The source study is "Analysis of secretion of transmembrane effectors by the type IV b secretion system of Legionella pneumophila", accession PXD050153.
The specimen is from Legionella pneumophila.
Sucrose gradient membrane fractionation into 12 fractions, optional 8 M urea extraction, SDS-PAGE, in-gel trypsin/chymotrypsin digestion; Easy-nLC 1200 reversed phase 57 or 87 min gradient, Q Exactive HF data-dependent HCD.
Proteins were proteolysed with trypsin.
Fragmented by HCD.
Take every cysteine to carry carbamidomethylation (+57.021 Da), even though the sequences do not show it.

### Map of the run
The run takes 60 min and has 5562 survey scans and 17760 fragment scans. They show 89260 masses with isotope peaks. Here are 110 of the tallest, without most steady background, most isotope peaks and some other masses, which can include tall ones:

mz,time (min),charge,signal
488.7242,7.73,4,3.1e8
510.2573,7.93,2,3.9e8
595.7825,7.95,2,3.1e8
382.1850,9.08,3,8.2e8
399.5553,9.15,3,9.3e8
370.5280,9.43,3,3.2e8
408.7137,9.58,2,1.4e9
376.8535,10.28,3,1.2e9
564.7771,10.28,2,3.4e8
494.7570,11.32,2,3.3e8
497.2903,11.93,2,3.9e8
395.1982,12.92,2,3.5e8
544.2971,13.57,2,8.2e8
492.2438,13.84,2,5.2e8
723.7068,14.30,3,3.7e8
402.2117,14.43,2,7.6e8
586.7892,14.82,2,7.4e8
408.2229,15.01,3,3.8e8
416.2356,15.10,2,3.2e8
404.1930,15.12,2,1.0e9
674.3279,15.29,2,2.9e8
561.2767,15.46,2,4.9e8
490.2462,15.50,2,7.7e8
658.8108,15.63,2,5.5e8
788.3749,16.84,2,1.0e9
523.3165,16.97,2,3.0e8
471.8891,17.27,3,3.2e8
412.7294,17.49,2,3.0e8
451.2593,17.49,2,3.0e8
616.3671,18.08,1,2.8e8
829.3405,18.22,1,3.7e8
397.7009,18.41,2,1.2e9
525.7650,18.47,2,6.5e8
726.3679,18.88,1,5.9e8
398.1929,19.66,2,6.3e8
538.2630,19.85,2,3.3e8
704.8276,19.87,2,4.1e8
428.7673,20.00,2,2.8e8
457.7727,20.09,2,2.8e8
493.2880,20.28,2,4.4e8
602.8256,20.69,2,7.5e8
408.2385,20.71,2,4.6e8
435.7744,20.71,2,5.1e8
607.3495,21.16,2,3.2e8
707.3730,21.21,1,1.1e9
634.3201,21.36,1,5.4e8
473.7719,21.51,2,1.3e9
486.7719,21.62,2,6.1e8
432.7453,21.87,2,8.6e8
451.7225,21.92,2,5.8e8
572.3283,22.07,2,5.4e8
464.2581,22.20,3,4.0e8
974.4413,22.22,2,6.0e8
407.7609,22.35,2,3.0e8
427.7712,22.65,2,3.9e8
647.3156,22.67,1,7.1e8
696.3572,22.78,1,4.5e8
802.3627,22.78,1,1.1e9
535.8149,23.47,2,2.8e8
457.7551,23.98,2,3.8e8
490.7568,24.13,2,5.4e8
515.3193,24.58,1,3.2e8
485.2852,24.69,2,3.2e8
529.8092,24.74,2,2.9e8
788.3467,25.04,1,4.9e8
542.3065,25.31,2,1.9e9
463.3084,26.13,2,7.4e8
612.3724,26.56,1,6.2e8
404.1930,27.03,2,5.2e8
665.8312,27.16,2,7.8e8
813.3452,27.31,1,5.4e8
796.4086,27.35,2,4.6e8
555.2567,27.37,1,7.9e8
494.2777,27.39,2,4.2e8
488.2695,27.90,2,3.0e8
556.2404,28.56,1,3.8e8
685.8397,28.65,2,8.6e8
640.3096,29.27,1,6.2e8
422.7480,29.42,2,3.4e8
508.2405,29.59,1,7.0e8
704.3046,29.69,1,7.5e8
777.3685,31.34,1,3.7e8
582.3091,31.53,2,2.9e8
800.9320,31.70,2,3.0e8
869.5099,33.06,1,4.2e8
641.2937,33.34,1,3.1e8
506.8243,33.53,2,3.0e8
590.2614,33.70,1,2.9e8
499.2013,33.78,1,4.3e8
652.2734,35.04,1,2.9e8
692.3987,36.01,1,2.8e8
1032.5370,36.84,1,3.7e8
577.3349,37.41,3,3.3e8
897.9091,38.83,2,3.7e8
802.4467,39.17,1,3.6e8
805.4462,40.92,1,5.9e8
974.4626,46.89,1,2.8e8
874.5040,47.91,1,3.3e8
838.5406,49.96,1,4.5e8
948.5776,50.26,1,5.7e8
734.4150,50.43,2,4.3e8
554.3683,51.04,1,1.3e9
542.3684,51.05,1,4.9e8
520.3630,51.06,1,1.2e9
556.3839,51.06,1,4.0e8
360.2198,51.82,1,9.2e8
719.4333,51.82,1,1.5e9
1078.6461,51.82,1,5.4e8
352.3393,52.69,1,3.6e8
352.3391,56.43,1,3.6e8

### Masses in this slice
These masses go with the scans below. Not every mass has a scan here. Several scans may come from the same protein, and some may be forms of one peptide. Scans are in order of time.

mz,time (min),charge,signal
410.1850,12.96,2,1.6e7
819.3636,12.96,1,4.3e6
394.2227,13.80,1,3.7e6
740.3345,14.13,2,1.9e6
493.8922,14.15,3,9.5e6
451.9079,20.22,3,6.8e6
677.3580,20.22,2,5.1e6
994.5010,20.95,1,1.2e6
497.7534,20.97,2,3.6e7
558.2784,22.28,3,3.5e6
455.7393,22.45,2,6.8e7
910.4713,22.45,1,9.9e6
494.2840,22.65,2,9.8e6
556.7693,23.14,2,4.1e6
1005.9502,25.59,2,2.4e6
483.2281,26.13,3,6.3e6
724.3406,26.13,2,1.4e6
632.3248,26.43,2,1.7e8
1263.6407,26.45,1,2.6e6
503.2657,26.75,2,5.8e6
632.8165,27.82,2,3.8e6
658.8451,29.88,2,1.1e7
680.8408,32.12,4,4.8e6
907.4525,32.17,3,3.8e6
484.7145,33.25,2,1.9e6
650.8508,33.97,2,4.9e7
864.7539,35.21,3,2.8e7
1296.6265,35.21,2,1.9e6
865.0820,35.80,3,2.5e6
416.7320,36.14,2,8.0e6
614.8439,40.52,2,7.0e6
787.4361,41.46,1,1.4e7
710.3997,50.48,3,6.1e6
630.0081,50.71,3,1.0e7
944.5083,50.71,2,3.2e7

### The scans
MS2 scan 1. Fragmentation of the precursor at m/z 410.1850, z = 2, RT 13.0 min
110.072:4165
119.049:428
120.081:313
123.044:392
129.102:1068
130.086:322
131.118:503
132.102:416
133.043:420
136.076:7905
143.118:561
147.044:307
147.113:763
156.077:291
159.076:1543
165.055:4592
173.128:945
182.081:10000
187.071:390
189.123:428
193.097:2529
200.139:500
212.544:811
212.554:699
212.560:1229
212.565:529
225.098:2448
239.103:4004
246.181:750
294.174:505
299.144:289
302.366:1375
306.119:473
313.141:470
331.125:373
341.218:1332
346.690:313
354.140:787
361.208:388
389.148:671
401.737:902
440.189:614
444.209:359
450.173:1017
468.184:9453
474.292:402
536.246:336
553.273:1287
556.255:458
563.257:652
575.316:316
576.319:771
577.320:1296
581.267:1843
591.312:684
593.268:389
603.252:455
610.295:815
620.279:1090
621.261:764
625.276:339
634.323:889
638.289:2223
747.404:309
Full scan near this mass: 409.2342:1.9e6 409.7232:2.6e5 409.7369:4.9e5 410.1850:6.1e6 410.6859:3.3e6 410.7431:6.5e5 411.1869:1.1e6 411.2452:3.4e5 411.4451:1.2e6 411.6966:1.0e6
What each peak is: {"182.081": "y(1) +Y", "239.103": "y(2) +G", "225.098": "b(2) +HS", "354.140": "b(3) +E", "468.184": "b(4) +N", "581.267": "b(5) +L", "638.289": "b(6) +G", "450.173": "b(4)-H2O", "563.257": "b(5)-H2O", "620.279": "b(6)-H2O", "621.261": "b(6)-NH3", "440.189": "a(4)", "553.273": "a(5)", "610.295": "a(6)", "331.125": "internal-SEN", "444.209": "internal-SENL", "110.072": "imm H", "136.076": "imm Y"}
First choice: HSENLGY [0.95]
Protein: Cytochrome bd-I ubiquinol oxidase subunit CydA (JBJ86_12405, A0AAN5PJI9)

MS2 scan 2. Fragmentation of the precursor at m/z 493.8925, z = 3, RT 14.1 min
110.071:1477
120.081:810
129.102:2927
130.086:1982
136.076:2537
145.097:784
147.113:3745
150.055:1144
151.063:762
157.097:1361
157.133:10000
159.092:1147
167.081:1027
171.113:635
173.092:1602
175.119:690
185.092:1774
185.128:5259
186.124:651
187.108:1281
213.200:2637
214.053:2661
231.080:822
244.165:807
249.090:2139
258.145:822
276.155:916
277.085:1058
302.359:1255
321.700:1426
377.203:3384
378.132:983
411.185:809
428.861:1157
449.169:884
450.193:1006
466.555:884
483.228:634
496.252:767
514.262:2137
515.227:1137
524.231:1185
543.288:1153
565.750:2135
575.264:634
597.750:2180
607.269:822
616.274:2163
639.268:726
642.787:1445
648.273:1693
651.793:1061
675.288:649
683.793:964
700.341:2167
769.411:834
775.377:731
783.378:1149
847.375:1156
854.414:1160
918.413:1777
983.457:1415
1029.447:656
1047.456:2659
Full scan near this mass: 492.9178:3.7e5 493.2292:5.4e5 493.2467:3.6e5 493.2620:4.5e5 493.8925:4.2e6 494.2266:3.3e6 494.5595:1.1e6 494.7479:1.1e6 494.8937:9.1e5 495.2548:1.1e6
What each peak is: {"147.113": "y(1) +K", "276.155": "y(2) +E", "377.203": "y(3) +T", "514.262": "y(4) +H", "700.341": "y(5) +W", "847.375": "y(6) +M(+15.99)", "918.413": "y(7) +A", "1047.456": "y(8) +E", "524.231": "y(8) 2+", "597.750": "y(9) 2+ +M(+15.99)", "648.273": "y(10) 2+ +T", "683.793": "y(11) 2+ +A", "185.128": "b(2) +LA", "129.102": "y(1)-H2O", "130.086": "y(1)-NH3", "258.145": "y(2)-H2O", "496.252": "y(4)-H2O", "783.378": "y(6)-CH4SO", "854.414": "y(7)-CH4SO", "983.457": "y(8)-CH4SO", "1029.447": "y(8)-H2O", "515.227": "y(8)-H2O 2+", "565.750": "y(9)-CH4SO 2+", "616.274": "y(10)-CH4SO 2+", "639.268": "y(10)-H2O 2+", "651.793": "y(11)-CH4SO 2+", "157.133": "a(2)", "145.097": "internal-AT-CO", "173.092": "internal-AT", "231.080": "internal-TM(+15.99)-H2O", "249.090": "internal-TM(+15.99)", "277.085": "internal-M(+15.99)E", "378.132": "internal-TM(+15.99)E", "449.169": "internal-ATM(+15.99)E", "110.071": "imm H", "159.092": "imm W"}
First choice: LATM(+15.99)EAM(+15.99)WHTEK [0.99]
Protein: Cytochrome bd-I ubiquinol oxidase subunit CydA (JBJ86_12405, A0AAN5PJI9)

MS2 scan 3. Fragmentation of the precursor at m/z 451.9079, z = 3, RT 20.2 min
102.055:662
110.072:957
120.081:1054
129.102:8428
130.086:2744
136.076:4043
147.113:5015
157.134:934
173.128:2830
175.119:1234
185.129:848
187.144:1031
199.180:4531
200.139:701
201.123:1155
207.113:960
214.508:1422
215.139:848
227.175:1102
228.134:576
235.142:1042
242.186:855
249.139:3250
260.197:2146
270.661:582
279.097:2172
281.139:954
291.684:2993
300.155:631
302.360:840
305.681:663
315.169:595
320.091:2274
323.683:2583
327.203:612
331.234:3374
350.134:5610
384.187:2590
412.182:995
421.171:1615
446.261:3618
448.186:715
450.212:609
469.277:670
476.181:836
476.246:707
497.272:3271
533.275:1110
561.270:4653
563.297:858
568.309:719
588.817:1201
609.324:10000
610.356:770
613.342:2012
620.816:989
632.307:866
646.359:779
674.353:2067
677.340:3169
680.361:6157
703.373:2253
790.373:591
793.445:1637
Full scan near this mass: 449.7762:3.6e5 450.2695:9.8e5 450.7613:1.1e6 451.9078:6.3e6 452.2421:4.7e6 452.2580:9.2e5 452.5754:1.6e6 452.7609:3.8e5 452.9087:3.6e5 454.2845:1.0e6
What each peak is: {"147.113": "y(1) +K", "260.197": "y(2) +L", "331.234": "y(3) +A", "446.261": "y(4) +D", "609.324": "y(5) +Y", "680.361": "y(6) +A", "793.445": "y(7) +I", "620.816": "y(11) 2+", "242.186": "b(2) +IK", "561.270": "b(5) +DGM(+15.99)", "281.139": "b(5) 2+", "674.353": "b(6) +I", "129.102": "y(1)-H2O", "130.086": "y(1)-NH3", "588.817": "y(11)-CH4SO 2+", "497.272": "b(5)-CH4SO", "610.356": "b(6)-CH4SO", "533.275": "a(5)", "646.359": "a(6)", "300.155": "internal-DAL", "320.091": "internal-DGM(+15.99)", "350.134": "internal-AYD", "421.171": "internal-AYDA", "448.186": "internal-KDGM(+15.99)", "136.076": "imm Y"}
First choice: IKDGM(+15.99)IAYDALK [0.99]
Protein: Cytochrome bd-I ubiquinol oxidase subunit CydA (JBJ86_12405, A0AAN5PJI9)

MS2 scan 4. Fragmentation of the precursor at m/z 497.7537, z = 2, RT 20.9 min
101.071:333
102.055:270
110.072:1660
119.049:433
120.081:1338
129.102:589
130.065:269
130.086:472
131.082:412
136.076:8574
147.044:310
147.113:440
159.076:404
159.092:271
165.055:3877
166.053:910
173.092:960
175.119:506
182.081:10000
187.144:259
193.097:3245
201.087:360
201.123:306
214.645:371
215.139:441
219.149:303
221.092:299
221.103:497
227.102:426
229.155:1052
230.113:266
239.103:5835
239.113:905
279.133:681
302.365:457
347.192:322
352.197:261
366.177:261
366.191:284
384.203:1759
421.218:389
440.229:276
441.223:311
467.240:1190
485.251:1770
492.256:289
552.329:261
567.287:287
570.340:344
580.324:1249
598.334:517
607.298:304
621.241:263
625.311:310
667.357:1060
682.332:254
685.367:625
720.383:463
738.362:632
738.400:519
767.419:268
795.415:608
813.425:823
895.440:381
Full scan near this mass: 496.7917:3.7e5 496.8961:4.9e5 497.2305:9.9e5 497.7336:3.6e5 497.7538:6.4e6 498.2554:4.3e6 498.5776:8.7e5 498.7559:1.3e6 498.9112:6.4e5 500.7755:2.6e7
What each peak is: {"182.081": "y(1) +Y", "239.103": "y(2) +G", "384.203": "b(3) +FVH", "485.251": "b(4) +T", "598.334": "b(5) +I", "685.367": "b(6) +S", "813.425": "b(8) +AG", "221.092": "y(2)-H2O", "366.191": "b(3)-H2O", "467.240": "b(4)-H2O", "580.324": "b(5)-H2O", "667.357": "b(6)-H2O", "738.400": "b(7)-H2O", "795.415": "b(8)-H2O", "219.149": "a(2)", "570.340": "a(5)", "131.082": "internal-SA-CO", "159.076": "internal-SA", "187.144": "internal-TI-CO", "201.123": "internal-IS", "215.139": "internal-TI", "221.103": "internal-HT-H2O", "239.113": "internal-HT", "352.197": "internal-HTI", "110.072": "imm H", "120.081": "imm F", "136.076": "imm Y"}
First choice: FVHTISAGY [0.99]
Protein: Cytochrome bd-I ubiquinol oxidase subunit CydA (JBJ86_12405, A0AAN5PJI9)

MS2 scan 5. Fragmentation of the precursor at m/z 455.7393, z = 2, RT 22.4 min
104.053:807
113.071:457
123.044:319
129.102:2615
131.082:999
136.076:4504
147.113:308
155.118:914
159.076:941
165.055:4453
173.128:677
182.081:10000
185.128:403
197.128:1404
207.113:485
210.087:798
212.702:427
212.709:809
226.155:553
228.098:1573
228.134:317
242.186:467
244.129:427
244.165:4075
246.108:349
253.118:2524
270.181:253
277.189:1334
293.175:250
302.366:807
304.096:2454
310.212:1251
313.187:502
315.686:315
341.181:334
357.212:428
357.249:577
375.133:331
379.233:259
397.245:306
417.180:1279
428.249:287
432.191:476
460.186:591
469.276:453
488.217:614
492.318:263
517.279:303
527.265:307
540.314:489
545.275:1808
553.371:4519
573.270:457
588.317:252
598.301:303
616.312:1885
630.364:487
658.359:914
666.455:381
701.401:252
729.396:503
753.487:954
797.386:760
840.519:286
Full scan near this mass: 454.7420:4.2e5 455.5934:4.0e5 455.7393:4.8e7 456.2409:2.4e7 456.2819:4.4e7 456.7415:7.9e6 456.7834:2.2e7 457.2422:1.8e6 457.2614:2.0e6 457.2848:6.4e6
What each peak is: {"182.081": "y(1) +Y", "253.118": "y(2) +A", "797.386": "y(7)", "242.186": "b(2) +IK", "357.212": "b(3) +D", "545.275": "b(5) +GM", "658.359": "b(6) +I", "729.396": "b(7) +A", "527.265": "b(5)-H2O", "517.279": "a(5)", "630.364": "a(6)", "701.401": "a(7)", "304.096": "internal-DGM", "417.180": "internal-DGMI", "432.191": "internal-KDGM", "104.053": "imm M", "136.076": "imm Y"}
First choice: IKDGMIAY [0.99]
Protein: Cytochrome bd-I ubiquinol oxidase subunit CydA (JBJ86_12405, A0AAN5PJI9)

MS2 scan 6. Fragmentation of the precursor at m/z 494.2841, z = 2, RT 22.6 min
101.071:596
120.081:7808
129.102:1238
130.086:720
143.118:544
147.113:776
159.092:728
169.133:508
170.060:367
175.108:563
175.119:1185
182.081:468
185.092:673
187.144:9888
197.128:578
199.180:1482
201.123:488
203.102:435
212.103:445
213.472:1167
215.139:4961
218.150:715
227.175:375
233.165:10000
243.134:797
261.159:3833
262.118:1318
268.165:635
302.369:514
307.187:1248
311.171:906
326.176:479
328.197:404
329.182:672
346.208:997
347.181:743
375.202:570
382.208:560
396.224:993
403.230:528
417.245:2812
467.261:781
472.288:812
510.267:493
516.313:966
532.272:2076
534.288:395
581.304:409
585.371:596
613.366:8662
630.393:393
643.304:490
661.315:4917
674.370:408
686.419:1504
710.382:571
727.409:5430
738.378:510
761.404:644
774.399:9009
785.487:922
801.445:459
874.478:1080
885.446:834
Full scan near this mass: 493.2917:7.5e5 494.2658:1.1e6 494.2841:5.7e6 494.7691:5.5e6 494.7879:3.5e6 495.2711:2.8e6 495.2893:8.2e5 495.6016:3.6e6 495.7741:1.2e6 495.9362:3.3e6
What each peak is: {"147.113": "y(1) +K", "218.150": "y(2) +A", "346.208": "y(3) +Q", "417.245": "y(4) +A", "516.313": "y(5) +V", "613.366": "y(6) +P", "307.187": "y(6) 2+", "727.409": "y(7) +N", "874.478": "y(8) +F", "261.159": "b(2) +LF", "375.202": "b(3) +N", "129.102": "y(1)-H2O", "130.086": "y(1)-NH3", "201.123": "y(2)-NH3", "328.197": "y(3)-H2O", "329.182": "y(3)-NH3", "710.382": "y(7)-NH3", "233.165": "a(2)", "169.133": "internal-PV-CO", "197.128": "internal-PV", "212.103": "internal-NP", "262.118": "internal-FN", "268.165": "internal-PVA", "311.171": "internal-NPV", "382.208": "internal-NPVA", "396.224": "internal-PVAQ", "467.261": "internal-PVAQA", "101.071": "imm Q", "120.081": "imm F"}
First choice: LFNPVAQAK [0.99]
Protein: Cytochrome bd-I ubiquinol oxidase subunit CydA (JBJ86_12405, A0AAN5PJI9)

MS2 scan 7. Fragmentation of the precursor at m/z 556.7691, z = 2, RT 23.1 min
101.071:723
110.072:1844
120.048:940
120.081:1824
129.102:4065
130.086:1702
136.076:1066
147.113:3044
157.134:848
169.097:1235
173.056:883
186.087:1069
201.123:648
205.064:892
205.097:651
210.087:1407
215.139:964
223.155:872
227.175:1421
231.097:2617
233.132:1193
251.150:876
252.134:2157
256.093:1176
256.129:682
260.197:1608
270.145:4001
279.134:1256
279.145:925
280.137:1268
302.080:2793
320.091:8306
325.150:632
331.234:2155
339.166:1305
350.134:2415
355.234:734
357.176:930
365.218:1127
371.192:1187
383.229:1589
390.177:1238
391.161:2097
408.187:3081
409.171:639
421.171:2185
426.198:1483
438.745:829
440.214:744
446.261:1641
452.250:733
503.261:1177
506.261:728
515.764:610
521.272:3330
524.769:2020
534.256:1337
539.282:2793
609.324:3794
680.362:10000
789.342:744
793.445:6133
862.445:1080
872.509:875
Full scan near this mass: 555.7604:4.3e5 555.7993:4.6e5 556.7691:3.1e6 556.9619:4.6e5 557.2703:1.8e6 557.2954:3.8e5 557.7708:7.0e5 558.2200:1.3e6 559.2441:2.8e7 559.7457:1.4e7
Compared with scan 3, the neutral mass is about 241.18 Da lighter. Shared peaks include scan 3's y(1), y(2), y(3), y(4), y(5), y(6) and y(7). Moved by the same mass: that scan's b(5) to 320.091 (b(3) here).
What each peak is: {"147.113": "y(1) +K", "260.197": "y(2) +L", "331.234": "y(3) +A", "446.261": "y(4) +D", "609.324": "y(5) +Y", "680.362": "y(6) +A", "793.445": "y(7) +I", "173.056": "b(2) +DG", "320.091": "b(3) +M(+15.99)", "129.102": "y(1)-H2O", "130.086": "y(1)-NH3", "256.093": "b(3)-CH4SO", "302.080": "b(3)-H2O", "440.214": "b(5)-CH4SO", "789.342": "b(8)-CH4SO", "524.769": "parent-CH4SO 2+", "350.134": "internal-AYD", "421.171": "internal-AYDA", "136.076": "imm Y"}
First choice: DGM(+15.99)IAYDALK [0.99]
Protein: Cytochrome bd-I ubiquinol oxidase subunit CydA (JBJ86_12405, A0AAN5PJI9)

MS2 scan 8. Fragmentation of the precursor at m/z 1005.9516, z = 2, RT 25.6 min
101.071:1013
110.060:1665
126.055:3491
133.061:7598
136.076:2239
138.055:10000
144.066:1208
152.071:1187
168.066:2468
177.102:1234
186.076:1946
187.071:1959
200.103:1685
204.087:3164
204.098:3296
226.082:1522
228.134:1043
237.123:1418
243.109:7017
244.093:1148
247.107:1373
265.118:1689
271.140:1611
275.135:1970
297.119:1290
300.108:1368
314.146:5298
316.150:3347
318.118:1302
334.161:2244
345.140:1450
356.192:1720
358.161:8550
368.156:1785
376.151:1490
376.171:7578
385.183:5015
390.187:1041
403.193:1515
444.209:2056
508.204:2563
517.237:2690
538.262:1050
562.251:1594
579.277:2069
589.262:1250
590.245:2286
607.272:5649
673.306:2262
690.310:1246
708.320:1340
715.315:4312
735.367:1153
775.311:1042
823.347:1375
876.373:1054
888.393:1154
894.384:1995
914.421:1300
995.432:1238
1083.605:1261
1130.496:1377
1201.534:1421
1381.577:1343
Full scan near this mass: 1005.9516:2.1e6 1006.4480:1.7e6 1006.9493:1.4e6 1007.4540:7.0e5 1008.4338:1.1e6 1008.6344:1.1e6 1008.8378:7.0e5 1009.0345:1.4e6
What each peak is: {"133.061": "y(1) +N", "204.098": "y(2) +A", "275.135": "y(3) +A", "403.193": "y(4) +Q", "517.237": "y(5) +N", "265.118": "b(2) +YT", "508.204": "b(4) +EN", "607.272": "b(5) +V", "708.320": "b(6) +T", "823.347": "b(7) +D", "894.384": "b(8) +A", "995.432": "b(9) +T", "1381.577": "b(12) +EEQ", "187.071": "y(2)-NH3", "385.183": "y(4)-H2O", "247.107": "b(2)-H2O", "376.151": "b(3)-H2O", "589.262": "b(5)-H2O", "590.245": "b(5)-NH3", "690.310": "b(6)-H2O", "876.373": "b(8)-H2O", "237.123": "a(2)", "579.277": "a(5)", "271.140": "internal-QAA", "314.146": "internal-NQA", "316.150": "internal-VTD", "345.140": "internal-TEN", "356.192": "internal-QIN", "444.209": "internal-TENV", "101.071": "imm Q", "136.076": "imm Y"}
First choice: YTENVTDATEEQINQAAN [0.99]
Protein: Cytochrome bd-I ubiquinol oxidase subunit CydA (JBJ86_12405, A0AAN5PJI9)

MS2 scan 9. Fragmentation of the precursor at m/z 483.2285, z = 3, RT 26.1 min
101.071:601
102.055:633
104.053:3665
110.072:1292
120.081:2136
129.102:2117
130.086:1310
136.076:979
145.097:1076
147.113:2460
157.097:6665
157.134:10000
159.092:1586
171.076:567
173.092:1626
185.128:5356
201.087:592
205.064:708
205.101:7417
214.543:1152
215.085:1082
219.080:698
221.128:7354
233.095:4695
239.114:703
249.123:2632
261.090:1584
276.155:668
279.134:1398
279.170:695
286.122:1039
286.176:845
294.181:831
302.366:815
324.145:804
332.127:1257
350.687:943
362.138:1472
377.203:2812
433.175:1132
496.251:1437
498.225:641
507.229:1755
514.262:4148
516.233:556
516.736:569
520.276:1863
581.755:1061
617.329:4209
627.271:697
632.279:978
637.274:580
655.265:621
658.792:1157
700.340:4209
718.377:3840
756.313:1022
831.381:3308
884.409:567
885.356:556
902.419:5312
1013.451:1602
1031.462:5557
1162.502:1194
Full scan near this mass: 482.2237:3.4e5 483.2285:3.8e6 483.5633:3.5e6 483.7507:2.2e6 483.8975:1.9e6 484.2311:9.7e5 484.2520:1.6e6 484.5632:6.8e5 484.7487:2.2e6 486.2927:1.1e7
Relative to scan 2, the neutral mass is about 31.99 Da lighter. The peaks in common include that scan's b(2), y(1), y(2), y(3), y(4) and y(5). Shifted by that mass, divided by the ion's charge: that scan's y(9) 2+ to 581.755, y(10) 2+ to 632.279.
What each peak is: {"147.113": "y(1) +K", "276.155": "y(2) +E", "377.203": "y(3) +T", "514.262": "y(4) +H", "700.340": "y(5) +W", "831.381": "y(6) +M", "902.419": "y(7) +A", "1031.462": "y(8) +E", "516.233": "y(8) 2+", "1162.502": "y(9) +M", "581.755": "y(9) 2+", "632.279": "y(10) 2+ +T", "185.128": "b(2) +LA", "286.176": "b(3) +T", "129.102": "y(1)-H2O", "130.086": "y(1)-NH3", "496.251": "y(4)-H2O", "249.123": "y(4)-NH3 2+", "884.409": "y(7)-H2O", "1013.451": "y(8)-H2O", "507.229": "y(8)-H2O 2+", "658.792": "y(11)-H2O 2+", "157.134": "a(2)", "145.097": "internal-AT-CO", "173.092": "internal-AT", "201.087": "internal-EA", "205.101": "internal-TM-CO", "215.085": "internal-TM-H2O", "233.095": "internal-TM", "239.114": "internal-HT", "261.090": "internal-ME", "324.145": "internal-WH", "332.127": "internal-MEA", "362.138": "internal-TME", "433.175": "internal-ATME", "102.055": "imm E", "104.053": "imm M", "110.072": "imm H", "159.092": "imm W", "516.736": "y(8) 2+ iso1"}
First choice: LATMEAMWHTEK [0.99]
Protein: Cytochrome bd-I ubiquinol oxidase subunit CydA (JBJ86_12405, A0AAN5PJI9)

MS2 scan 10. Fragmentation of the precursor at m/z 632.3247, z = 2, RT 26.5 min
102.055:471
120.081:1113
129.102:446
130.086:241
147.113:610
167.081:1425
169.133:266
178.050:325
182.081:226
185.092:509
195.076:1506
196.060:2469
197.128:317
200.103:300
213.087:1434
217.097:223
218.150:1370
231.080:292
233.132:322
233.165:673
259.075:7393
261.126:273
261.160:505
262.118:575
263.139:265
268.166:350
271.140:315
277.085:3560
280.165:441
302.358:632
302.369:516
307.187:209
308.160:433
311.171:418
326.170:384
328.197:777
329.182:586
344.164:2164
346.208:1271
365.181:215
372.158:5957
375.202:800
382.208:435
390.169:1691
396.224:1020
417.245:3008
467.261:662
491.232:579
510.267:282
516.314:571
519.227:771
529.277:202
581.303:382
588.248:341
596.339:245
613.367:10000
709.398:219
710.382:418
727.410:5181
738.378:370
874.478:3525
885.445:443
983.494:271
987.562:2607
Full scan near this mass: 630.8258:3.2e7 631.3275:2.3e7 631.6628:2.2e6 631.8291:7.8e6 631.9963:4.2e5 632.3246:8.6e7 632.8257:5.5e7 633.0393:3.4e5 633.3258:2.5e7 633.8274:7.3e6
Against scan 6, this peptide measures about 276.08 Da heavier. Shared peaks include that scan's y(2), y(3), y(4), y(5), y(6), y(6) 2+, y(7) and y(8).
What each peak is: {"147.113": "y(1) +K", "218.150": "y(2) +A", "346.208": "y(3) +Q", "417.245": "y(4) +A", "516.314": "y(5) +V", "613.367": "y(6) +P", "307.187": "y(6) 2+", "727.410": "y(7) +N", "874.478": "y(8) +F", "987.562": "y(9) +L", "277.085": "b(2) +EM(+15.99)", "390.169": "b(3) +L", "129.102": "y(1)-H2O", "130.086": "y(1)-NH3", "328.197": "y(3)-H2O", "329.182": "y(3)-NH3", "596.339": "y(6)-NH3", "710.382": "y(7)-NH3", "213.087": "b(2)-CH4SO", "259.075": "b(2)-H2O", "326.170": "b(3)-CH4SO", "372.158": "b(3)-H2O", "519.227": "b(4)-H2O", "102.055": "a(1)", "169.133": "internal-PV-CO", "197.128": "internal-PV", "200.103": "internal-AQ", "233.132": "internal-M(+15.99)L-CO", "233.165": "internal-LF-CO", "261.126": "internal-M(+15.99)L", "261.160": "internal-LF", "262.118": "internal-FN", "268.166": "internal-PVA", "271.140": "internal-AQA", "311.171": "internal-NPV", "375.202": "internal-LFN", "382.208": "internal-NPVA", "396.224": "internal-PVAQ", "467.261": "internal-PVAQA", "120.081": "imm F"}
First choice: EM(+15.99)LFNPVAQAK [0.99]
Protein: Cytochrome bd-I ubiquinol oxidase subunit CydA (JBJ86_12405, A0AAN5PJI9)

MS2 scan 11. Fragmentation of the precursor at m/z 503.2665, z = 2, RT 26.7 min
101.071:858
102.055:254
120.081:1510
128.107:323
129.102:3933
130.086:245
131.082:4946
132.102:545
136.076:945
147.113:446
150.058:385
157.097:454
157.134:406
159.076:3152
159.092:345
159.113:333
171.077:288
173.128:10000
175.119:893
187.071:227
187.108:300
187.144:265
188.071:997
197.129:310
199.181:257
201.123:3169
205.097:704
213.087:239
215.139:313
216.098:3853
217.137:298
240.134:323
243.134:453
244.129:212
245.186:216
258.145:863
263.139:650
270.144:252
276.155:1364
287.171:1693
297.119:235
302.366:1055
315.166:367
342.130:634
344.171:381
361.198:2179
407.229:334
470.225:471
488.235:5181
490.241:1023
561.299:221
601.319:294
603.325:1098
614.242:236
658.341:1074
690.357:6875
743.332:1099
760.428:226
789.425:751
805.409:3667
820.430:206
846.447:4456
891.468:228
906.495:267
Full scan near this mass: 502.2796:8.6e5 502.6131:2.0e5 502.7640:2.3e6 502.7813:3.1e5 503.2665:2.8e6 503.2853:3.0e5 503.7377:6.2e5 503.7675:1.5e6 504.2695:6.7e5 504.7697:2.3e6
What each peak is: {"147.113": "y(1) +K", "276.155": "y(2) +E", "488.235": "y(4) +PD", "601.319": "y(5) +L", "658.341": "y(6) +G", "805.409": "y(7) +F", "201.123": "b(2) +TV", "129.102": "y(1)-H2O", "130.086": "y(1)-NH3", "258.145": "y(2)-H2O", "470.225": "y(4)-H2O", "173.128": "a(2)", "342.130": "internal-PDE", "102.055": "imm E", "120.081": "imm F"}
First choice: TVFGLPDEK [0.50]; or TVFGIPDEK [0.50]
The sequence fits with Ile and with Leu.
Protein: Cytochrome bd-I ubiquinol oxidase subunit CydA (JBJ86_12405, A0AAN5PJI9)

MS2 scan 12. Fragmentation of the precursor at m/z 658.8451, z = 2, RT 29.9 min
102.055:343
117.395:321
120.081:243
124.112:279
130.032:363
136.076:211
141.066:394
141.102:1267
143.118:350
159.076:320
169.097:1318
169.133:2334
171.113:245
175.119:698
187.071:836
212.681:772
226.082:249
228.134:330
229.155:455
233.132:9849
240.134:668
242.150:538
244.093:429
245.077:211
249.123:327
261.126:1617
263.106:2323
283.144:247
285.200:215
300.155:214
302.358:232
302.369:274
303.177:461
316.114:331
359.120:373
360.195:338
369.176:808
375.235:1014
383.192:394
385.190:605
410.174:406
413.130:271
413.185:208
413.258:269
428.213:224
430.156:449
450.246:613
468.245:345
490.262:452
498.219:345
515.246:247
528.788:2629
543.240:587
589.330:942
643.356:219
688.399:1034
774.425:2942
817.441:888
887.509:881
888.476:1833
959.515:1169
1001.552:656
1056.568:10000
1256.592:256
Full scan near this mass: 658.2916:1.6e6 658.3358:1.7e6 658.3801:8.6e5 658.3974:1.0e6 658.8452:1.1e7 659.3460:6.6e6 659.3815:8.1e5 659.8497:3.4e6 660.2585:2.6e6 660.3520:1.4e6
What each peak is: {"175.119": "y(1) +R", "375.235": "y(3) +LS", "490.262": "y(4) +D", "589.330": "y(5) +V", "688.399": "y(6) +V", "817.441": "y(7) +E", "888.476": "y(8) +A", "959.515": "y(9) +A", "1056.568": "y(10) +P", "528.788": "y(10) 2+", "261.126": "b(2) +M(+15.99)I", "233.132": "a(2)", "141.102": "internal-PA-CO", "169.097": "internal-PA", "240.134": "internal-PAA", "300.155": "internal-AEV", "369.176": "internal-PAAE", "468.245": "internal-PAAEV", "102.055": "imm E"}
First choice: M(+15.99)IPAAEVVDLSR [0.99]
Protein: Cytochrome bd-I ubiquinol oxidase subunit CydA (JBJ86_12405, A0AAN5PJI9)
Probable second peptide in the scan: ADENLNPLFQR [z=2] - b(2) 187.071, y(2) 303.177, b(3) 316.114, b(4) 430.156, y(3) 450.246, b(5) 543.240, y(6) 774.425, y(7) 887.509, y(8) 1001.552

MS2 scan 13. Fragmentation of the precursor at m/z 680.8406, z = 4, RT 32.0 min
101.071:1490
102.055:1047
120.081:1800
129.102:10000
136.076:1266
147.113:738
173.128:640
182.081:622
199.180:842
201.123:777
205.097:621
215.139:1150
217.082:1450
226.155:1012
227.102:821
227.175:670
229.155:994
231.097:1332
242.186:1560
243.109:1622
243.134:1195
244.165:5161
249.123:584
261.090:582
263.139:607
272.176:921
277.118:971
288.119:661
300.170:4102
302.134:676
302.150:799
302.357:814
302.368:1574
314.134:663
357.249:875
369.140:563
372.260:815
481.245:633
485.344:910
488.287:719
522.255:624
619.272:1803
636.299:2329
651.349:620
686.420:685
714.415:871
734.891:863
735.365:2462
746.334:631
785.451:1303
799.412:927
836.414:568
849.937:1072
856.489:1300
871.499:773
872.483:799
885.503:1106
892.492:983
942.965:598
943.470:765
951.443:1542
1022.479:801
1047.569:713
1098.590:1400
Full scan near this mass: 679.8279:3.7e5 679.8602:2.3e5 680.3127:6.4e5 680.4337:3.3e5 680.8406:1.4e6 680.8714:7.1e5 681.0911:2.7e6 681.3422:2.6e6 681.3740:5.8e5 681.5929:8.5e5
What each peak is: {"147.113": "y(1) +K", "244.165": "y(2) +P", "372.260": "y(3) +K", "485.344": "y(4) +L", "714.415": "y(6) +ND", "785.451": "y(7) +A", "856.489": "y(8) +A", "1098.590": "y(10) +NQ", "734.891": "y(13) 2+ +EQI", "799.412": "y(14) 2+ +E", "849.937": "y(15) 2+ +T", "942.965": "y(17) 2+ +DA", "522.255": "b(4)", "636.299": "b(5) +N", "735.365": "b(6) +V", "836.414": "b(7) +T", "951.443": "b(8) +D", "1022.479": "b(9) +A", "129.102": "y(1)-H2O", "226.155": "y(2)-H2O", "619.272": "b(5)-NH3", "746.334": "b(13)-H2O 2+", "288.119": "internal-TDA", "302.134": "internal-ATE", "101.071": "imm Q", "102.055": "imm E", "136.076": "imm Y", "943.470": "y(17) 2+ iso1"}
First choice: KYTENVTDATEEQINQAANDLKPK [0.99]
Protein: Cytochrome bd-I ubiquinol oxidase subunit CydA (JBJ86_12405, A0AAN5PJI9)

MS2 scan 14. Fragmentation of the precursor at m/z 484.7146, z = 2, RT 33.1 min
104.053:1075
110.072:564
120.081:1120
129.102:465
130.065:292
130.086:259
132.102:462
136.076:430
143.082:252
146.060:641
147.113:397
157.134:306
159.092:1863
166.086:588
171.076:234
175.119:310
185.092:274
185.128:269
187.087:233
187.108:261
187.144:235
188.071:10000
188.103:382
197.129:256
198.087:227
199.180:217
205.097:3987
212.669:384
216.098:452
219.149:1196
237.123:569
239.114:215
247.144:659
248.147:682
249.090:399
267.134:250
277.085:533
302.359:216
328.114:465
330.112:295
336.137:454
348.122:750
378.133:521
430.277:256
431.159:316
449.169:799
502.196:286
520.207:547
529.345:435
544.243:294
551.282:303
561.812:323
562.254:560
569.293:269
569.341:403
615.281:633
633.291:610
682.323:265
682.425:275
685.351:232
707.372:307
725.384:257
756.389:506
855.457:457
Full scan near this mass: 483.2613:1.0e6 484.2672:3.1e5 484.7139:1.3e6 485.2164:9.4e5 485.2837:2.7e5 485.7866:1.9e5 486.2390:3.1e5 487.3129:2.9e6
What each peak is: {"205.097": "y(1) +W", "336.137": "y(2) +M", "185.128": "b(2) +LA", "562.254": "b(5) +TM(+15.99)E", "633.291": "b(6) +A", "187.087": "y(1)-H2O", "544.243": "b(5)-H2O", "569.293": "b(6)-CH4SO", "615.281": "b(6)-H2O", "157.134": "a(2)", "330.112": "internal-M(+15.99)EA-H2O", "348.122": "internal-M(+15.99)EA", "378.133": "internal-TM(+15.99)E", "449.169": "internal-ATM(+15.99)E", "104.053": "imm M", "159.092": "imm W"}
First choice: LATM(+15.99)EAMW [0.98]
Protein: Cytochrome bd-I ubiquinol oxidase subunit CydA (JBJ86_12405, A0AAN5PJI9)

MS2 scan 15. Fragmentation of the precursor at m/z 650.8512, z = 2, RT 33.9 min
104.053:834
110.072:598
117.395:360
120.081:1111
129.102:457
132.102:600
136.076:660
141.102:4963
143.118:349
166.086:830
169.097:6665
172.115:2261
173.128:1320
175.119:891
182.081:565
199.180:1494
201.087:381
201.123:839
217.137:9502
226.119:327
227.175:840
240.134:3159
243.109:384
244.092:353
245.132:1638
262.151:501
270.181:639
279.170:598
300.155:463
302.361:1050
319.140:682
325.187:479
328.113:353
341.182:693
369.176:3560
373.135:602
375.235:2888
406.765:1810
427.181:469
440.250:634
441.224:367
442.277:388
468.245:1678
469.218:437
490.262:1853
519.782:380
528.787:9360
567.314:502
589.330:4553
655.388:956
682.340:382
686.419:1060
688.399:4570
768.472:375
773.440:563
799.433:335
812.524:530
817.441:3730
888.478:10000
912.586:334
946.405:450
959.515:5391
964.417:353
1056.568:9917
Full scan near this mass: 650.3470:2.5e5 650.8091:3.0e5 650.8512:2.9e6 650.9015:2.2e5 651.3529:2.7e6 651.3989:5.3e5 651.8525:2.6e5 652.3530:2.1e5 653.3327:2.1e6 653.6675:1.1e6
Relative to scan 12, the neutral mass is about 15.99 Da lighter. Shared peaks include that scan's y(4), y(5), y(6), y(7), y(8), y(9), y(10) and y(10) 2+. Shifted by that mass: that scan's b(2) to 245.132.
What each peak is: {"175.119": "y(1) +R", "262.151": "y(2) +S", "375.235": "y(3) +L", "490.262": "y(4) +D", "589.330": "y(5) +V", "688.399": "y(6) +V", "817.441": "y(7) +E", "888.478": "y(8) +A", "959.515": "y(9) +A", "1056.568": "y(10) +P", "528.787": "y(10) 2+", "245.132": "b(2) +MI", "799.433": "y(7)-H2O", "519.782": "y(10)-H2O 2+", "217.137": "a(2)", "141.102": "internal-PA-CO", "169.097": "internal-PA", "173.128": "internal-LS-CO", "201.087": "internal-AE", "201.123": "internal-LS", "240.134": "internal-PAA", "300.155": "internal-AEV", "369.176": "internal-PAAE", "468.245": "internal-PAAEV", "567.314": "internal-PAAEVV", "104.053": "imm M"}
First choice: MIPAAEVVDLSR [0.99]
Protein: Cytochrome bd-I ubiquinol oxidase subunit CydA (JBJ86_12405, A0AAN5PJI9)

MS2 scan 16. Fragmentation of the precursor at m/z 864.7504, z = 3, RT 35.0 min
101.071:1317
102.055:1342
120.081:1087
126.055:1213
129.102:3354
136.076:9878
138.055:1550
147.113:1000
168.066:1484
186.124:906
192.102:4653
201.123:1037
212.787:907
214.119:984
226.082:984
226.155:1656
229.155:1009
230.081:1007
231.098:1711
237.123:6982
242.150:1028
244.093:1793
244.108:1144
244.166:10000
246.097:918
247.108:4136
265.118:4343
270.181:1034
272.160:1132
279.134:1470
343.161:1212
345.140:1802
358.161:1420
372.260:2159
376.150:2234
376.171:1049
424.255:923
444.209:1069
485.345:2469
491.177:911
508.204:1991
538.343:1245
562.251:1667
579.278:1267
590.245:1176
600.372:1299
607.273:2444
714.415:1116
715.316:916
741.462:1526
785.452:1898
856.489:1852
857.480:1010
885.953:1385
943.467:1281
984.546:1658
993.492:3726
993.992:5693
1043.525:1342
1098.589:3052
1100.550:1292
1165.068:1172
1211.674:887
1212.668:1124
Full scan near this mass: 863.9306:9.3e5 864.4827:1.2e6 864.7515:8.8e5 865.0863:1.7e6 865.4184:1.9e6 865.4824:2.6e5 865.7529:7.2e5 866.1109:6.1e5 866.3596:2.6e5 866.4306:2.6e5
Compared with scan 13, the neutral mass is about 128.10 Da lighter. The peaks in common include that scan's y(1), y(2), y(3), y(4), y(6), y(7), y(8) and y(10). Moved by the same mass: that scan's b(5) to 508.204 (b(4) here), b(6) to 607.273 (b(5) here).
What each peak is: {"147.113": "y(1) +K", "244.166": "y(2) +P", "372.260": "y(3) +K", "485.345": "y(4) +L", "600.372": "y(5) +D", "714.415": "y(6) +N", "785.452": "y(7) +A", "856.489": "y(8) +A", "984.546": "y(9) +Q", "1098.589": "y(10) +N", "1211.674": "y(11) +I", "993.492": "y(18) 2+", "265.118": "b(2) +YT", "508.204": "b(4) +EN", "607.273": "b(5) +V", "129.102": "y(1)-H2O", "226.155": "y(2)-H2O", "247.108": "b(2)-H2O", "376.150": "b(3)-H2O", "491.177": "b(4)-NH3", "590.245": "b(5)-NH3", "237.123": "a(2)", "579.278": "a(5)", "186.124": "internal-NV-CO", "201.123": "internal-VT", "214.119": "internal-NV", "226.082": "internal-EN-H2O", "231.098": "internal-TE", "242.150": "internal-QI", "244.093": "internal-EN", "343.161": "internal-ENV", "345.140": "internal-TEN", "444.209": "internal-TENV", "101.071": "imm Q", "102.055": "imm E", "136.076": "imm Y", "993.992": "y(18) 2+ iso1", "1212.668": "y(11) iso1"}
First choice: YTENVTDATEEQINQAANDLKPK [0.99]
Protein: Cytochrome bd-I ubiquinol oxidase subunit CydA (JBJ86_12405, A0AAN5PJI9)

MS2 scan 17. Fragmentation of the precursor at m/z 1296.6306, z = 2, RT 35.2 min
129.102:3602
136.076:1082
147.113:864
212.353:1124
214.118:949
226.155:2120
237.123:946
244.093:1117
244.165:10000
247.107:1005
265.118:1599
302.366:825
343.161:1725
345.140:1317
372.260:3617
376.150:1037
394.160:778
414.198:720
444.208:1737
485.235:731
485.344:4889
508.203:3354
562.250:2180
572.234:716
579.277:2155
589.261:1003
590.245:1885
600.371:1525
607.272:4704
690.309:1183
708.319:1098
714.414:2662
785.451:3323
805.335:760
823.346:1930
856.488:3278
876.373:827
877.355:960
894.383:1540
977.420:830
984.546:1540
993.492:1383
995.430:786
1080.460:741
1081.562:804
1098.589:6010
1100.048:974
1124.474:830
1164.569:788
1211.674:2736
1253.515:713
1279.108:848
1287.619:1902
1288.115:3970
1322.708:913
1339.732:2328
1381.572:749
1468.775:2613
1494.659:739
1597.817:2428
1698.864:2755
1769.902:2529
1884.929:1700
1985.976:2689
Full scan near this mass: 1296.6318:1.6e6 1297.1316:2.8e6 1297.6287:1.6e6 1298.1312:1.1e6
The same neutral mass as scan 16, at another charge and at about the same time. The peaks in common include scan 16's y(5), y(6), y(7), y(8), y(9), y(10), y(11) and y(18) 2+.
What each peak is: {"147.113": "y(1) +K", "244.165": "y(2) +P", "372.260": "y(3) +K", "485.344": "y(4) +L", "600.371": "y(5) +D", "714.414": "y(6) +N", "785.451": "y(7) +A", "856.488": "y(8) +A", "984.546": "y(9) +Q", "1098.589": "y(10) +N", "1211.674": "y(11) +I", "1339.732": "y(12) +Q", "1468.775": "y(13) +E", "1597.817": "y(14) +E", "1698.864": "y(15) +T", "1769.902": "y(16) +A", "1884.929": "y(17) +D", "1985.976": "y(18) +T", "993.492": "y(18) 2+", "1100.048": "y(20) 2+ +NV", "1164.569": "y(21) 2+ +E", "265.118": "b(2) +YT", "394.160": "b(3) +E", "508.203": "b(4) +N", "607.272": "b(5) +V", "708.319": "b(6) +T", "823.346": "b(7) +D", "894.383": "b(8) +A", "995.430": "b(9) +T", "1124.474": "b(10) +E", "1253.515": "b(11) +E", "1381.572": "b(12) +Q", "1494.659": "b(13) +I", "129.102": "y(1)-H2O", "226.155": "y(2)-H2O", "1081.562": "y(10)-NH3", "1322.708": "y(12)-NH3", "247.107": "b(2)-H2O", "376.150": "b(3)-H2O", "589.261": "b(5)-H2O", "590.245": "b(5)-NH3", "690.309": "b(6)-H2O", "805.335": "b(7)-H2O", "876.373": "b(8)-H2O", "877.355": "b(8)-NH3", "977.420": "b(9)-H2O", "237.123": "a(2)", "579.277": "a(5)", "1287.619": "parent-H2O 2+", "1288.115": "parent-NH3 2+", "214.118": "internal-NV", "244.093": "internal-EN", "343.161": "internal-ENV", "345.140": "internal-TEN", "414.198": "internal-ANDL", "444.208": "internal-TENV", "485.235": "internal-EQIN", "136.076": "imm Y"}
First choice: YTENVTDATEEQINQAANDLKPK [0.99]
Protein: Cytochrome bd-I ubiquinol oxidase subunit CydA (JBJ86_12405, A0AAN5PJI9)

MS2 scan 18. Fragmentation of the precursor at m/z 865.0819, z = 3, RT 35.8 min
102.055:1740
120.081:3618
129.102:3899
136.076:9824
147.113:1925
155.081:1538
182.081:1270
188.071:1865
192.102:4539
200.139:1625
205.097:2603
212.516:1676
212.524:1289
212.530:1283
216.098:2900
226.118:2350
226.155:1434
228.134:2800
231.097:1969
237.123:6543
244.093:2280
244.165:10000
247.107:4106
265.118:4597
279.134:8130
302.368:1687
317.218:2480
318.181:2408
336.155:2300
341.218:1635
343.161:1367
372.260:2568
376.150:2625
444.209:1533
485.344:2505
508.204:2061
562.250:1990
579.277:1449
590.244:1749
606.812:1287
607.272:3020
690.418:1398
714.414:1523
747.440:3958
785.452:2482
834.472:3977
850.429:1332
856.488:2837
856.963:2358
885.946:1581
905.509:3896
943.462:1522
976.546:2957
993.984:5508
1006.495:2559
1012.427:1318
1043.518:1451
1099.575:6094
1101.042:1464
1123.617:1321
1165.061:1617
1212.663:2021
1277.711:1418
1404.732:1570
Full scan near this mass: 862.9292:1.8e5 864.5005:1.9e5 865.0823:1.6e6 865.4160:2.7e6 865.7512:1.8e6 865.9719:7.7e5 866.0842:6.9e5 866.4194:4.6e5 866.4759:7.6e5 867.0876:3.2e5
Compared with scan 17, the neutral mass is about 0.98 Da heavier. The peaks in common include scan 17's b(5), y(1), y(2), y(3), y(4), y(6), y(7) and y(8). Moved by the same mass, divided by the ion's charge: that scan's y(10) to 1099.575, y(11) to 1212.663, y(18) 2+ to 993.984, y(21) 2+ to 1165.061.
What each peak is: {"147.113": "y(1) +K", "244.165": "y(2) +P", "372.260": "y(3) +K", "485.344": "y(4) +L", "714.414": "y(6) +ND", "785.452": "y(7) +A", "856.488": "y(8) +A", "1099.575": "y(10) +NQ(+0.98)", "1212.663": "y(11) +I", "850.429": "y(15) 2+", "885.946": "y(16) 2+ +A", "943.462": "y(17) 2+ +D", "993.984": "y(18) 2+ +T", "1043.518": "y(19) 2+ +V", "1165.061": "y(21) 2+ +EN", "265.118": "b(2) +YT", "508.204": "b(4) +EN", "607.272": "b(5) +V", "129.102": "y(1)-H2O", "226.155": "y(2)-H2O", "247.107": "b(2)-H2O", "376.150": "b(3)-H2O", "590.244": "b(5)-NH3", "237.123": "a(2)", "579.277": "a(5)", "200.139": "internal-IN-CO", "216.098": "internal-EN-CO", "228.134": "internal-IN", "231.097": "internal-TE", "244.093": "internal-EN", "343.161": "internal-ENV", "444.209": "internal-TENV", "102.055": "imm E", "136.076": "imm Y"}
First choice: YTENVTDATEEQINQ(+0.98)AANDLKPK [0.60]; or YTENVTDATEEQIN(+0.98)QAANDLKPK [0.35]
Same sequence; the site is what is uncertain.
Protein: Cytochrome bd-I ubiquinol oxidase subunit CydA (JBJ86_12405, A0AAN5PJI9)

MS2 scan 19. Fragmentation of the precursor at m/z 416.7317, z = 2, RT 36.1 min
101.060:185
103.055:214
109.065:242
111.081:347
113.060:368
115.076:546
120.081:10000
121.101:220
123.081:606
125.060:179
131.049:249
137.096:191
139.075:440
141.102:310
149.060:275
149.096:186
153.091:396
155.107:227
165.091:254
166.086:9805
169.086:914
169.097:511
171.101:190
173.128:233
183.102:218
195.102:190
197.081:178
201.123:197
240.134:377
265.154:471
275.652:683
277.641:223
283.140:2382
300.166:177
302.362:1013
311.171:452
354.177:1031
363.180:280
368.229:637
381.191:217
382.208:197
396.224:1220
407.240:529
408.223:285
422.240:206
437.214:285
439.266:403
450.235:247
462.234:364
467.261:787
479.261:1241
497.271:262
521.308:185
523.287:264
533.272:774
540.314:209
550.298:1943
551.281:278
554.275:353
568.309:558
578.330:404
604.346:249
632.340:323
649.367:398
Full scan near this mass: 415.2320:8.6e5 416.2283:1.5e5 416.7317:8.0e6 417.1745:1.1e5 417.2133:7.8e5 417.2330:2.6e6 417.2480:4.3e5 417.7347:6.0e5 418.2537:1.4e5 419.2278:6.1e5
What each peak is: {"166.086": "y(1) +F", "265.154": "y(2) +V", "169.097": "b(2) +AP", "240.134": "b(3) +A", "354.177": "b(4) +N", "467.261": "b(5) +L", "568.309": "b(6) +T", "450.235": "b(5)-NH3", "550.298": "b(6)-H2O", "551.281": "b(6)-NH3", "649.367": "b(7)-H2O", "141.102": "a(2)", "439.266": "a(5)", "540.314": "a(6)", "173.128": "internal-TV-CO", "201.123": "internal-TV", "283.140": "internal-PAN", "396.224": "internal-PANL", "497.271": "internal-PANLT", "120.081": "imm F"}
First choice: APANLTVF [0.99]
Protein: Cytochrome bd-I ubiquinol oxidase subunit CydA (JBJ86_12405, A0AAN5PJI9)

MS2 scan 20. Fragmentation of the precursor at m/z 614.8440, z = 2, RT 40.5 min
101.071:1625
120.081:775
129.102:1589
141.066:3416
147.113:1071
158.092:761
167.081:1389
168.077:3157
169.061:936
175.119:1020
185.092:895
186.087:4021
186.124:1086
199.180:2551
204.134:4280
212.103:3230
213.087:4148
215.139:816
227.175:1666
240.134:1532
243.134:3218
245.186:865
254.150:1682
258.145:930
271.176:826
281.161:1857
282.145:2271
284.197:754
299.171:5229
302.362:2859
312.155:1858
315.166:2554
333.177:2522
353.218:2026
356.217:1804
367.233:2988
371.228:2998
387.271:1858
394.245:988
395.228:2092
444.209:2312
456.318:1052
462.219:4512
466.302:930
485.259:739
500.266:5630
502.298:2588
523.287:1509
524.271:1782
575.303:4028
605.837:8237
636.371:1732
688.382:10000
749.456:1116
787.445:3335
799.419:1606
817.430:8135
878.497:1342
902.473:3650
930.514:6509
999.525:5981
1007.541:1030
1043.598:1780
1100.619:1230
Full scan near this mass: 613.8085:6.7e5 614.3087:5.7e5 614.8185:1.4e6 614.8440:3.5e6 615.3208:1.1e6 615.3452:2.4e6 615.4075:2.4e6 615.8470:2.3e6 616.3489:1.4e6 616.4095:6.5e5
What each peak is: {"147.113": "y(1) +K", "204.134": "y(2) +G", "333.177": "y(3) +E", "462.219": "y(4) +E", "575.303": "y(5) +I", "688.382": "y(6) +L", "817.430": "y(7) +E", "930.514": "y(8) +I", "1043.598": "y(9) +I", "1100.619": "y(10) +G", "186.087": "b(2) +QG", "299.171": "b(3) +I", "129.102": "y(1)-H2O", "186.124": "y(2)-H2O", "315.166": "y(3)-H2O", "444.209": "y(4)-H2O", "799.419": "y(7)-H2O", "168.077": "b(2)-H2O", "169.061": "b(2)-NH3", "281.161": "b(3)-H2O", "282.145": "b(3)-NH3", "394.245": "b(4)-H2O", "395.228": "b(4)-NH3", "523.287": "b(5)-H2O", "524.271": "b(5)-NH3", "636.371": "b(6)-H2O", "749.456": "b(7)-H2O", "878.497": "b(8)-H2O", "1007.541": "b(9)-H2O", "101.071": "a(1)", "158.092": "a(2)", "271.176": "a(3)", "605.837": "parent-H2O 2+", "199.180": "internal-II-CO", "215.139": "internal-IE-CO", "227.175": "internal-II", "243.134": "internal-IE", "284.197": "internal-GII", "356.217": "internal-IIE", "485.259": "internal-ELIE"}
First choice: QGIIELIEEGK [0.99]
Protein: Cytochrome bd-I ubiquinol oxidase subunit CydA (JBJ86_12405, A0AAN5PJI9)

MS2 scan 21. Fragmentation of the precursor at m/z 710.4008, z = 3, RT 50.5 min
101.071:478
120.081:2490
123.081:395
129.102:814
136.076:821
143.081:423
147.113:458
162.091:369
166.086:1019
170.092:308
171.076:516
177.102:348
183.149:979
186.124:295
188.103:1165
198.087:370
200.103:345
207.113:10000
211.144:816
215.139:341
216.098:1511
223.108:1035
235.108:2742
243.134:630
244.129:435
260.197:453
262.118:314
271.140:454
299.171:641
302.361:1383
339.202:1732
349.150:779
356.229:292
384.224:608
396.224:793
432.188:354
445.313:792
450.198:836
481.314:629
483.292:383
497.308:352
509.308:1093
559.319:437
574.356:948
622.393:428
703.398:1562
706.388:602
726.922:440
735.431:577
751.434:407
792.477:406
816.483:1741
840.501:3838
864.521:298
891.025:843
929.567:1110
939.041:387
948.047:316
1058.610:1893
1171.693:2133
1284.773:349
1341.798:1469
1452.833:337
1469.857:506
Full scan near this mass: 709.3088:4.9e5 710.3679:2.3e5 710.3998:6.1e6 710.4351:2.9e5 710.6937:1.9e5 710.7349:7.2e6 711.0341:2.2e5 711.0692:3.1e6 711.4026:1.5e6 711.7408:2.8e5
What each peak is: {"147.113": "y(1) +K", "260.197": "y(2) +L", "445.313": "y(4) +GK", "574.356": "y(5) +E", "703.398": "y(6) +E", "816.483": "y(7) +I", "929.567": "y(8) +L", "1058.610": "y(9) +E", "1171.693": "y(10) +I", "1284.773": "y(11) +I", "1341.798": "y(12) +G", "1469.857": "y(13) +Q", "735.431": "y(13) 2+", "840.501": "y(15) 2+ +PL", "891.025": "y(16) 2+ +T", "948.047": "y(17) 2+ +N", "235.108": "b(2) +SF", "349.150": "b(3) +N", "450.198": "b(4) +T", "129.102": "y(1)-H2O", "1452.833": "y(13)-NH3", "726.922": "y(13)-NH3 2+", "939.041": "y(17)-H2O 2+", "432.188": "b(4)-H2O", "207.113": "a(2)", "183.149": "internal-PL-CO", "186.124": "internal-GK", "188.103": "internal-NT-CO", "198.087": "internal-NT-H2O", "211.144": "internal-PL", "215.139": "internal-IE-CO", "216.098": "internal-NT", "243.134": "internal-IE", "262.118": "internal-FN", "299.171": "internal-LQG", "339.202": "internal-PLQ", "396.224": "internal-PLQG", "509.308": "internal-PLQGI", "622.393": "internal-PLQGII", "101.071": "imm Q", "120.081": "imm F"}
First choice: SFNTPLQGIIELIEEGKLK [0.99]
Protein: Cytochrome bd-I ubiquinol oxidase subunit CydA (JBJ86_12405, A0AAN5PJI9)

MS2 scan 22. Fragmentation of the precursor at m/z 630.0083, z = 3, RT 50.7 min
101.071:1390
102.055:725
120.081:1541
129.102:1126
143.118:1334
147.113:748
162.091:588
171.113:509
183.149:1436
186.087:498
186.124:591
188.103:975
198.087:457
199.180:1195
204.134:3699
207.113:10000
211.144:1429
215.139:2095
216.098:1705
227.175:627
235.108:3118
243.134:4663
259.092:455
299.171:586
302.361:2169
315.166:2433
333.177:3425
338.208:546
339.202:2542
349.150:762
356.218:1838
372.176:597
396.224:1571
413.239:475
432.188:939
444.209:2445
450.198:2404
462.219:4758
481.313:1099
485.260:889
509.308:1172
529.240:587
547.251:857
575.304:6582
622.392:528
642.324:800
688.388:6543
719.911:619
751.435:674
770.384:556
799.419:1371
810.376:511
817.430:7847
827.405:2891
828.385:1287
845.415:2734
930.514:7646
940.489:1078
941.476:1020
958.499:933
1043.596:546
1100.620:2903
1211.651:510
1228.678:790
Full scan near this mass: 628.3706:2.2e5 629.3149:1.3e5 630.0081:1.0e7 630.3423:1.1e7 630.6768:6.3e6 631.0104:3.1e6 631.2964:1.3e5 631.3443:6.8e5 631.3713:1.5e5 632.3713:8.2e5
Against scan 21, this peptide measures about 241.18 Da lighter. Shared peaks include that scan's b(2), b(3), b(4) and y(1). Shifted by that mass: scan 21's y(4) to 204.134 (y(2) here), y(5) to 333.177 (y(3) here), y(6) to 462.219 (y(4) here), y(7) to 575.304 (y(5) here), y(8) to 688.388 (y(6) here).
What each peak is: {"147.113": "y(1) +K", "204.134": "y(2) +G", "333.177": "y(3) +E", "462.219": "y(4) +E", "575.304": "y(5) +I", "688.388": "y(6) +L", "817.430": "y(7) +E", "930.514": "y(8) +I", "1043.596": "y(9) +I", "1100.620": "y(10) +G", "1228.678": "y(11) +Q", "719.911": "y(13) 2+ +PL", "235.108": "b(2) +SF", "349.150": "b(3) +N", "450.198": "b(4) +T", "547.251": "b(5) +P", "845.415": "b(8) +LQG", "958.499": "b(9) +I", "129.102": "y(1)-H2O", "186.124": "y(2)-H2O", "315.166": "y(3)-H2O", "444.209": "y(4)-H2O", "799.419": "y(7)-H2O", "1211.651": "y(11)-NH3", "432.188": "b(4)-H2O", "529.240": "b(5)-H2O", "642.324": "b(6)-H2O", "770.384": "b(7)-H2O", "827.405": "b(8)-H2O", "828.385": "b(8)-NH3", "940.489": "b(9)-H2O", "941.476": "b(9)-NH3", "207.113": "a(2)", "143.118": "internal-GI-CO", "171.113": "internal-GI", "183.149": "internal-PL-CO", "186.087": "internal-QG", "188.103": "internal-NT-CO", "198.087": "internal-NT-H2O", "199.180": "internal-II-CO", "211.144": "internal-PL", "215.139": "internal-IE-CO", "216.098": "internal-NT", "227.175": "internal-II", "243.134": "internal-IE", "259.092": "internal-EE", "299.171": "internal-LQG", "338.208": "internal-IIE-H2O", "339.202": "internal-PLQ", "356.218": "internal-IIE", "372.176": "internal-IEE", "396.224": "internal-PLQG", "413.239": "internal-GIIE", "485.260": "internal-ELIE", "509.308": "internal-PLQGI", "622.392": "internal-PLQGII", "101.071": "imm Q", "102.055": "imm E", "120.081": "imm F"}
First choice: SFNTPLQGIIELIEEGK [0.99]
Protein: Cytochrome bd-I ubiquinol oxidase subunit CydA (JBJ86_12405, A0AAN5PJI9)

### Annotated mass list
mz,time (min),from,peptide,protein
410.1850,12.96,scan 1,HSENLGY,Cytochrome bd-I ubiquinol oxidase subunit CydA (A0AAN5PJI9)
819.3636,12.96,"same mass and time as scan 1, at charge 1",HSENLGY,Cytochrome bd-I ubiquinol oxidase subunit CydA (A0AAN5PJI9)
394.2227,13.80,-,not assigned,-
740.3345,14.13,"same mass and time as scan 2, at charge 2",LATM(+15.99)EAM(+15.99)WHTEK,Cytochrome bd-I ubiquinol oxidase subunit CydA (A0AAN5PJI9)
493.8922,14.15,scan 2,LATM(+15.99)EAM(+15.99)WHTEK,Cytochrome bd-I ubiquinol oxidase subunit CydA (A0AAN5PJI9)
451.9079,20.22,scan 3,IKDGM(+15.99)IAYDALK,Cytochrome bd-I ubiquinol oxidase subunit CydA (A0AAN5PJI9)
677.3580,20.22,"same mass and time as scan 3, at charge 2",IKDGM(+15.99)IAYDALK,Cytochrome bd-I ubiquinol oxidase subunit CydA (A0AAN5PJI9)
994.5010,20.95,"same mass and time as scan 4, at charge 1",FVHTISAGY,Cytochrome bd-I ubiquinol oxidase subunit CydA (A0AAN5PJI9)
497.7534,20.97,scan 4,FVHTISAGY,Cytochrome bd-I ubiquinol oxidase subunit CydA (A0AAN5PJI9)
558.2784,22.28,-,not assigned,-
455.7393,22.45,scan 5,IKDGMIAY,Cytochrome bd-I ubiquinol oxidase subunit CydA (A0AAN5PJI9)
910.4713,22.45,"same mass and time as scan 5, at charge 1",IKDGMIAY,Cytochrome bd-I ubiquinol oxidase subunit CydA (A0AAN5PJI9)
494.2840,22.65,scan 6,LFNPVAQAK,Cytochrome bd-I ubiquinol oxidase subunit CydA (A0AAN5PJI9)
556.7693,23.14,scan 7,DGM(+15.99)IAYDALK,Cytochrome bd-I ubiquinol oxidase subunit CydA (A0AAN5PJI9)
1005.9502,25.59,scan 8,YTENVTDATEEQINQAAN,Cytochrome bd-I ubiquinol oxidase subunit CydA (A0AAN5PJI9)
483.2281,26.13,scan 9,LATMEAMWHTEK,Cytochrome bd-I ubiquinol oxidase subunit CydA (A0AAN5PJI9)
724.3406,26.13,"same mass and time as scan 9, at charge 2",LATMEAMWHTEK,Cytochrome bd-I ubiquinol oxidase subunit CydA (A0AAN5PJI9)
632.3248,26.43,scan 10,EM(+15.99)LFNPVAQAK,Cytochrome bd-I ubiquinol oxidase subunit CydA (A0AAN5PJI9)
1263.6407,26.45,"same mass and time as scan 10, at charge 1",EM(+15.99)LFNPVAQAK,Cytochrome bd-I ubiquinol oxidase subunit CydA (A0AAN5PJI9)
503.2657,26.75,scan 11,TVFGLPDEK (I or L uncertain),Cytochrome bd-I ubiquinol oxidase subunit CydA (A0AAN5PJI9)
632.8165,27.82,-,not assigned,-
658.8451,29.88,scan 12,M(+15.99)IPAAEVVDLSR,Cytochrome bd-I ubiquinol oxidase subunit CydA (A0AAN5PJI9)
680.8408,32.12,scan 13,KYTENVTDATEEQINQAANDLKPK,Cytochrome bd-I ubiquinol oxidase subunit CydA (A0AAN5PJI9)
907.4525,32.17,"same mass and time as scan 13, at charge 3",KYTENVTDATEEQINQAANDLKPK,Cytochrome bd-I ubiquinol oxidase subunit CydA (A0AAN5PJI9)
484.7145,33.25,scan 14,LATM(+15.99)EAMW,Cytochrome bd-I ubiquinol oxidase subunit CydA (A0AAN5PJI9)
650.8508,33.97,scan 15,MIPAAEVVDLSR,Cytochrome bd-I ubiquinol oxidase subunit CydA (A0AAN5PJI9)
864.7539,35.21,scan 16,YTENVTDATEEQINQAANDLKPK,Cytochrome bd-I ubiquinol oxidase subunit CydA (A0AAN5PJI9)
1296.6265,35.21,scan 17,YTENVTDATEEQINQAANDLKPK,Cytochrome bd-I ubiquinol oxidase subunit CydA (A0AAN5PJI9)
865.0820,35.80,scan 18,YTENVTDATEEQINQ(+0.98)AANDLKPK (site uncertain),Cytochrome bd-I ubiquinol oxidase subunit CydA (A0AAN5PJI9)
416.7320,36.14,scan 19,APANLTVF,Cytochrome bd-I ubiquinol oxidase subunit CydA (A0AAN5PJI9)
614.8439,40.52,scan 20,QGIIELIEEGK,Cytochrome bd-I ubiquinol oxidase subunit CydA (A0AAN5PJI9)
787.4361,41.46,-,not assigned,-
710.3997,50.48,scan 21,SFNTPLQGIIELIEEGKLK,Cytochrome bd-I ubiquinol oxidase subunit CydA (A0AAN5PJI9)
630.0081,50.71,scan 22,SFNTPLQGIIELIEEGK,Cytochrome bd-I ubiquinol oxidase subunit CydA (A0AAN5PJI9)
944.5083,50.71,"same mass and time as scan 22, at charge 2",SFNTPLQGIIELIEEGK,Cytochrome bd-I ubiquinol oxidase subunit CydA (A0AAN5PJI9)

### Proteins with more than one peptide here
- Scans 1, 2, 3, 4, 5, 6, 7, 8, 9, 10, 11, 12, 13, 14, 15, 16, 17, 18, 19, 20, 21 and 22: 18 peptides of Cytochrome bd-I ubiquinol oxidase subunit CydA (JBJ86_12405, A0AAN5PJI9). These scans cover residues 1-12, 176-195, 256-281, 302-332, 350-356 and 362-385 of its 510 residues.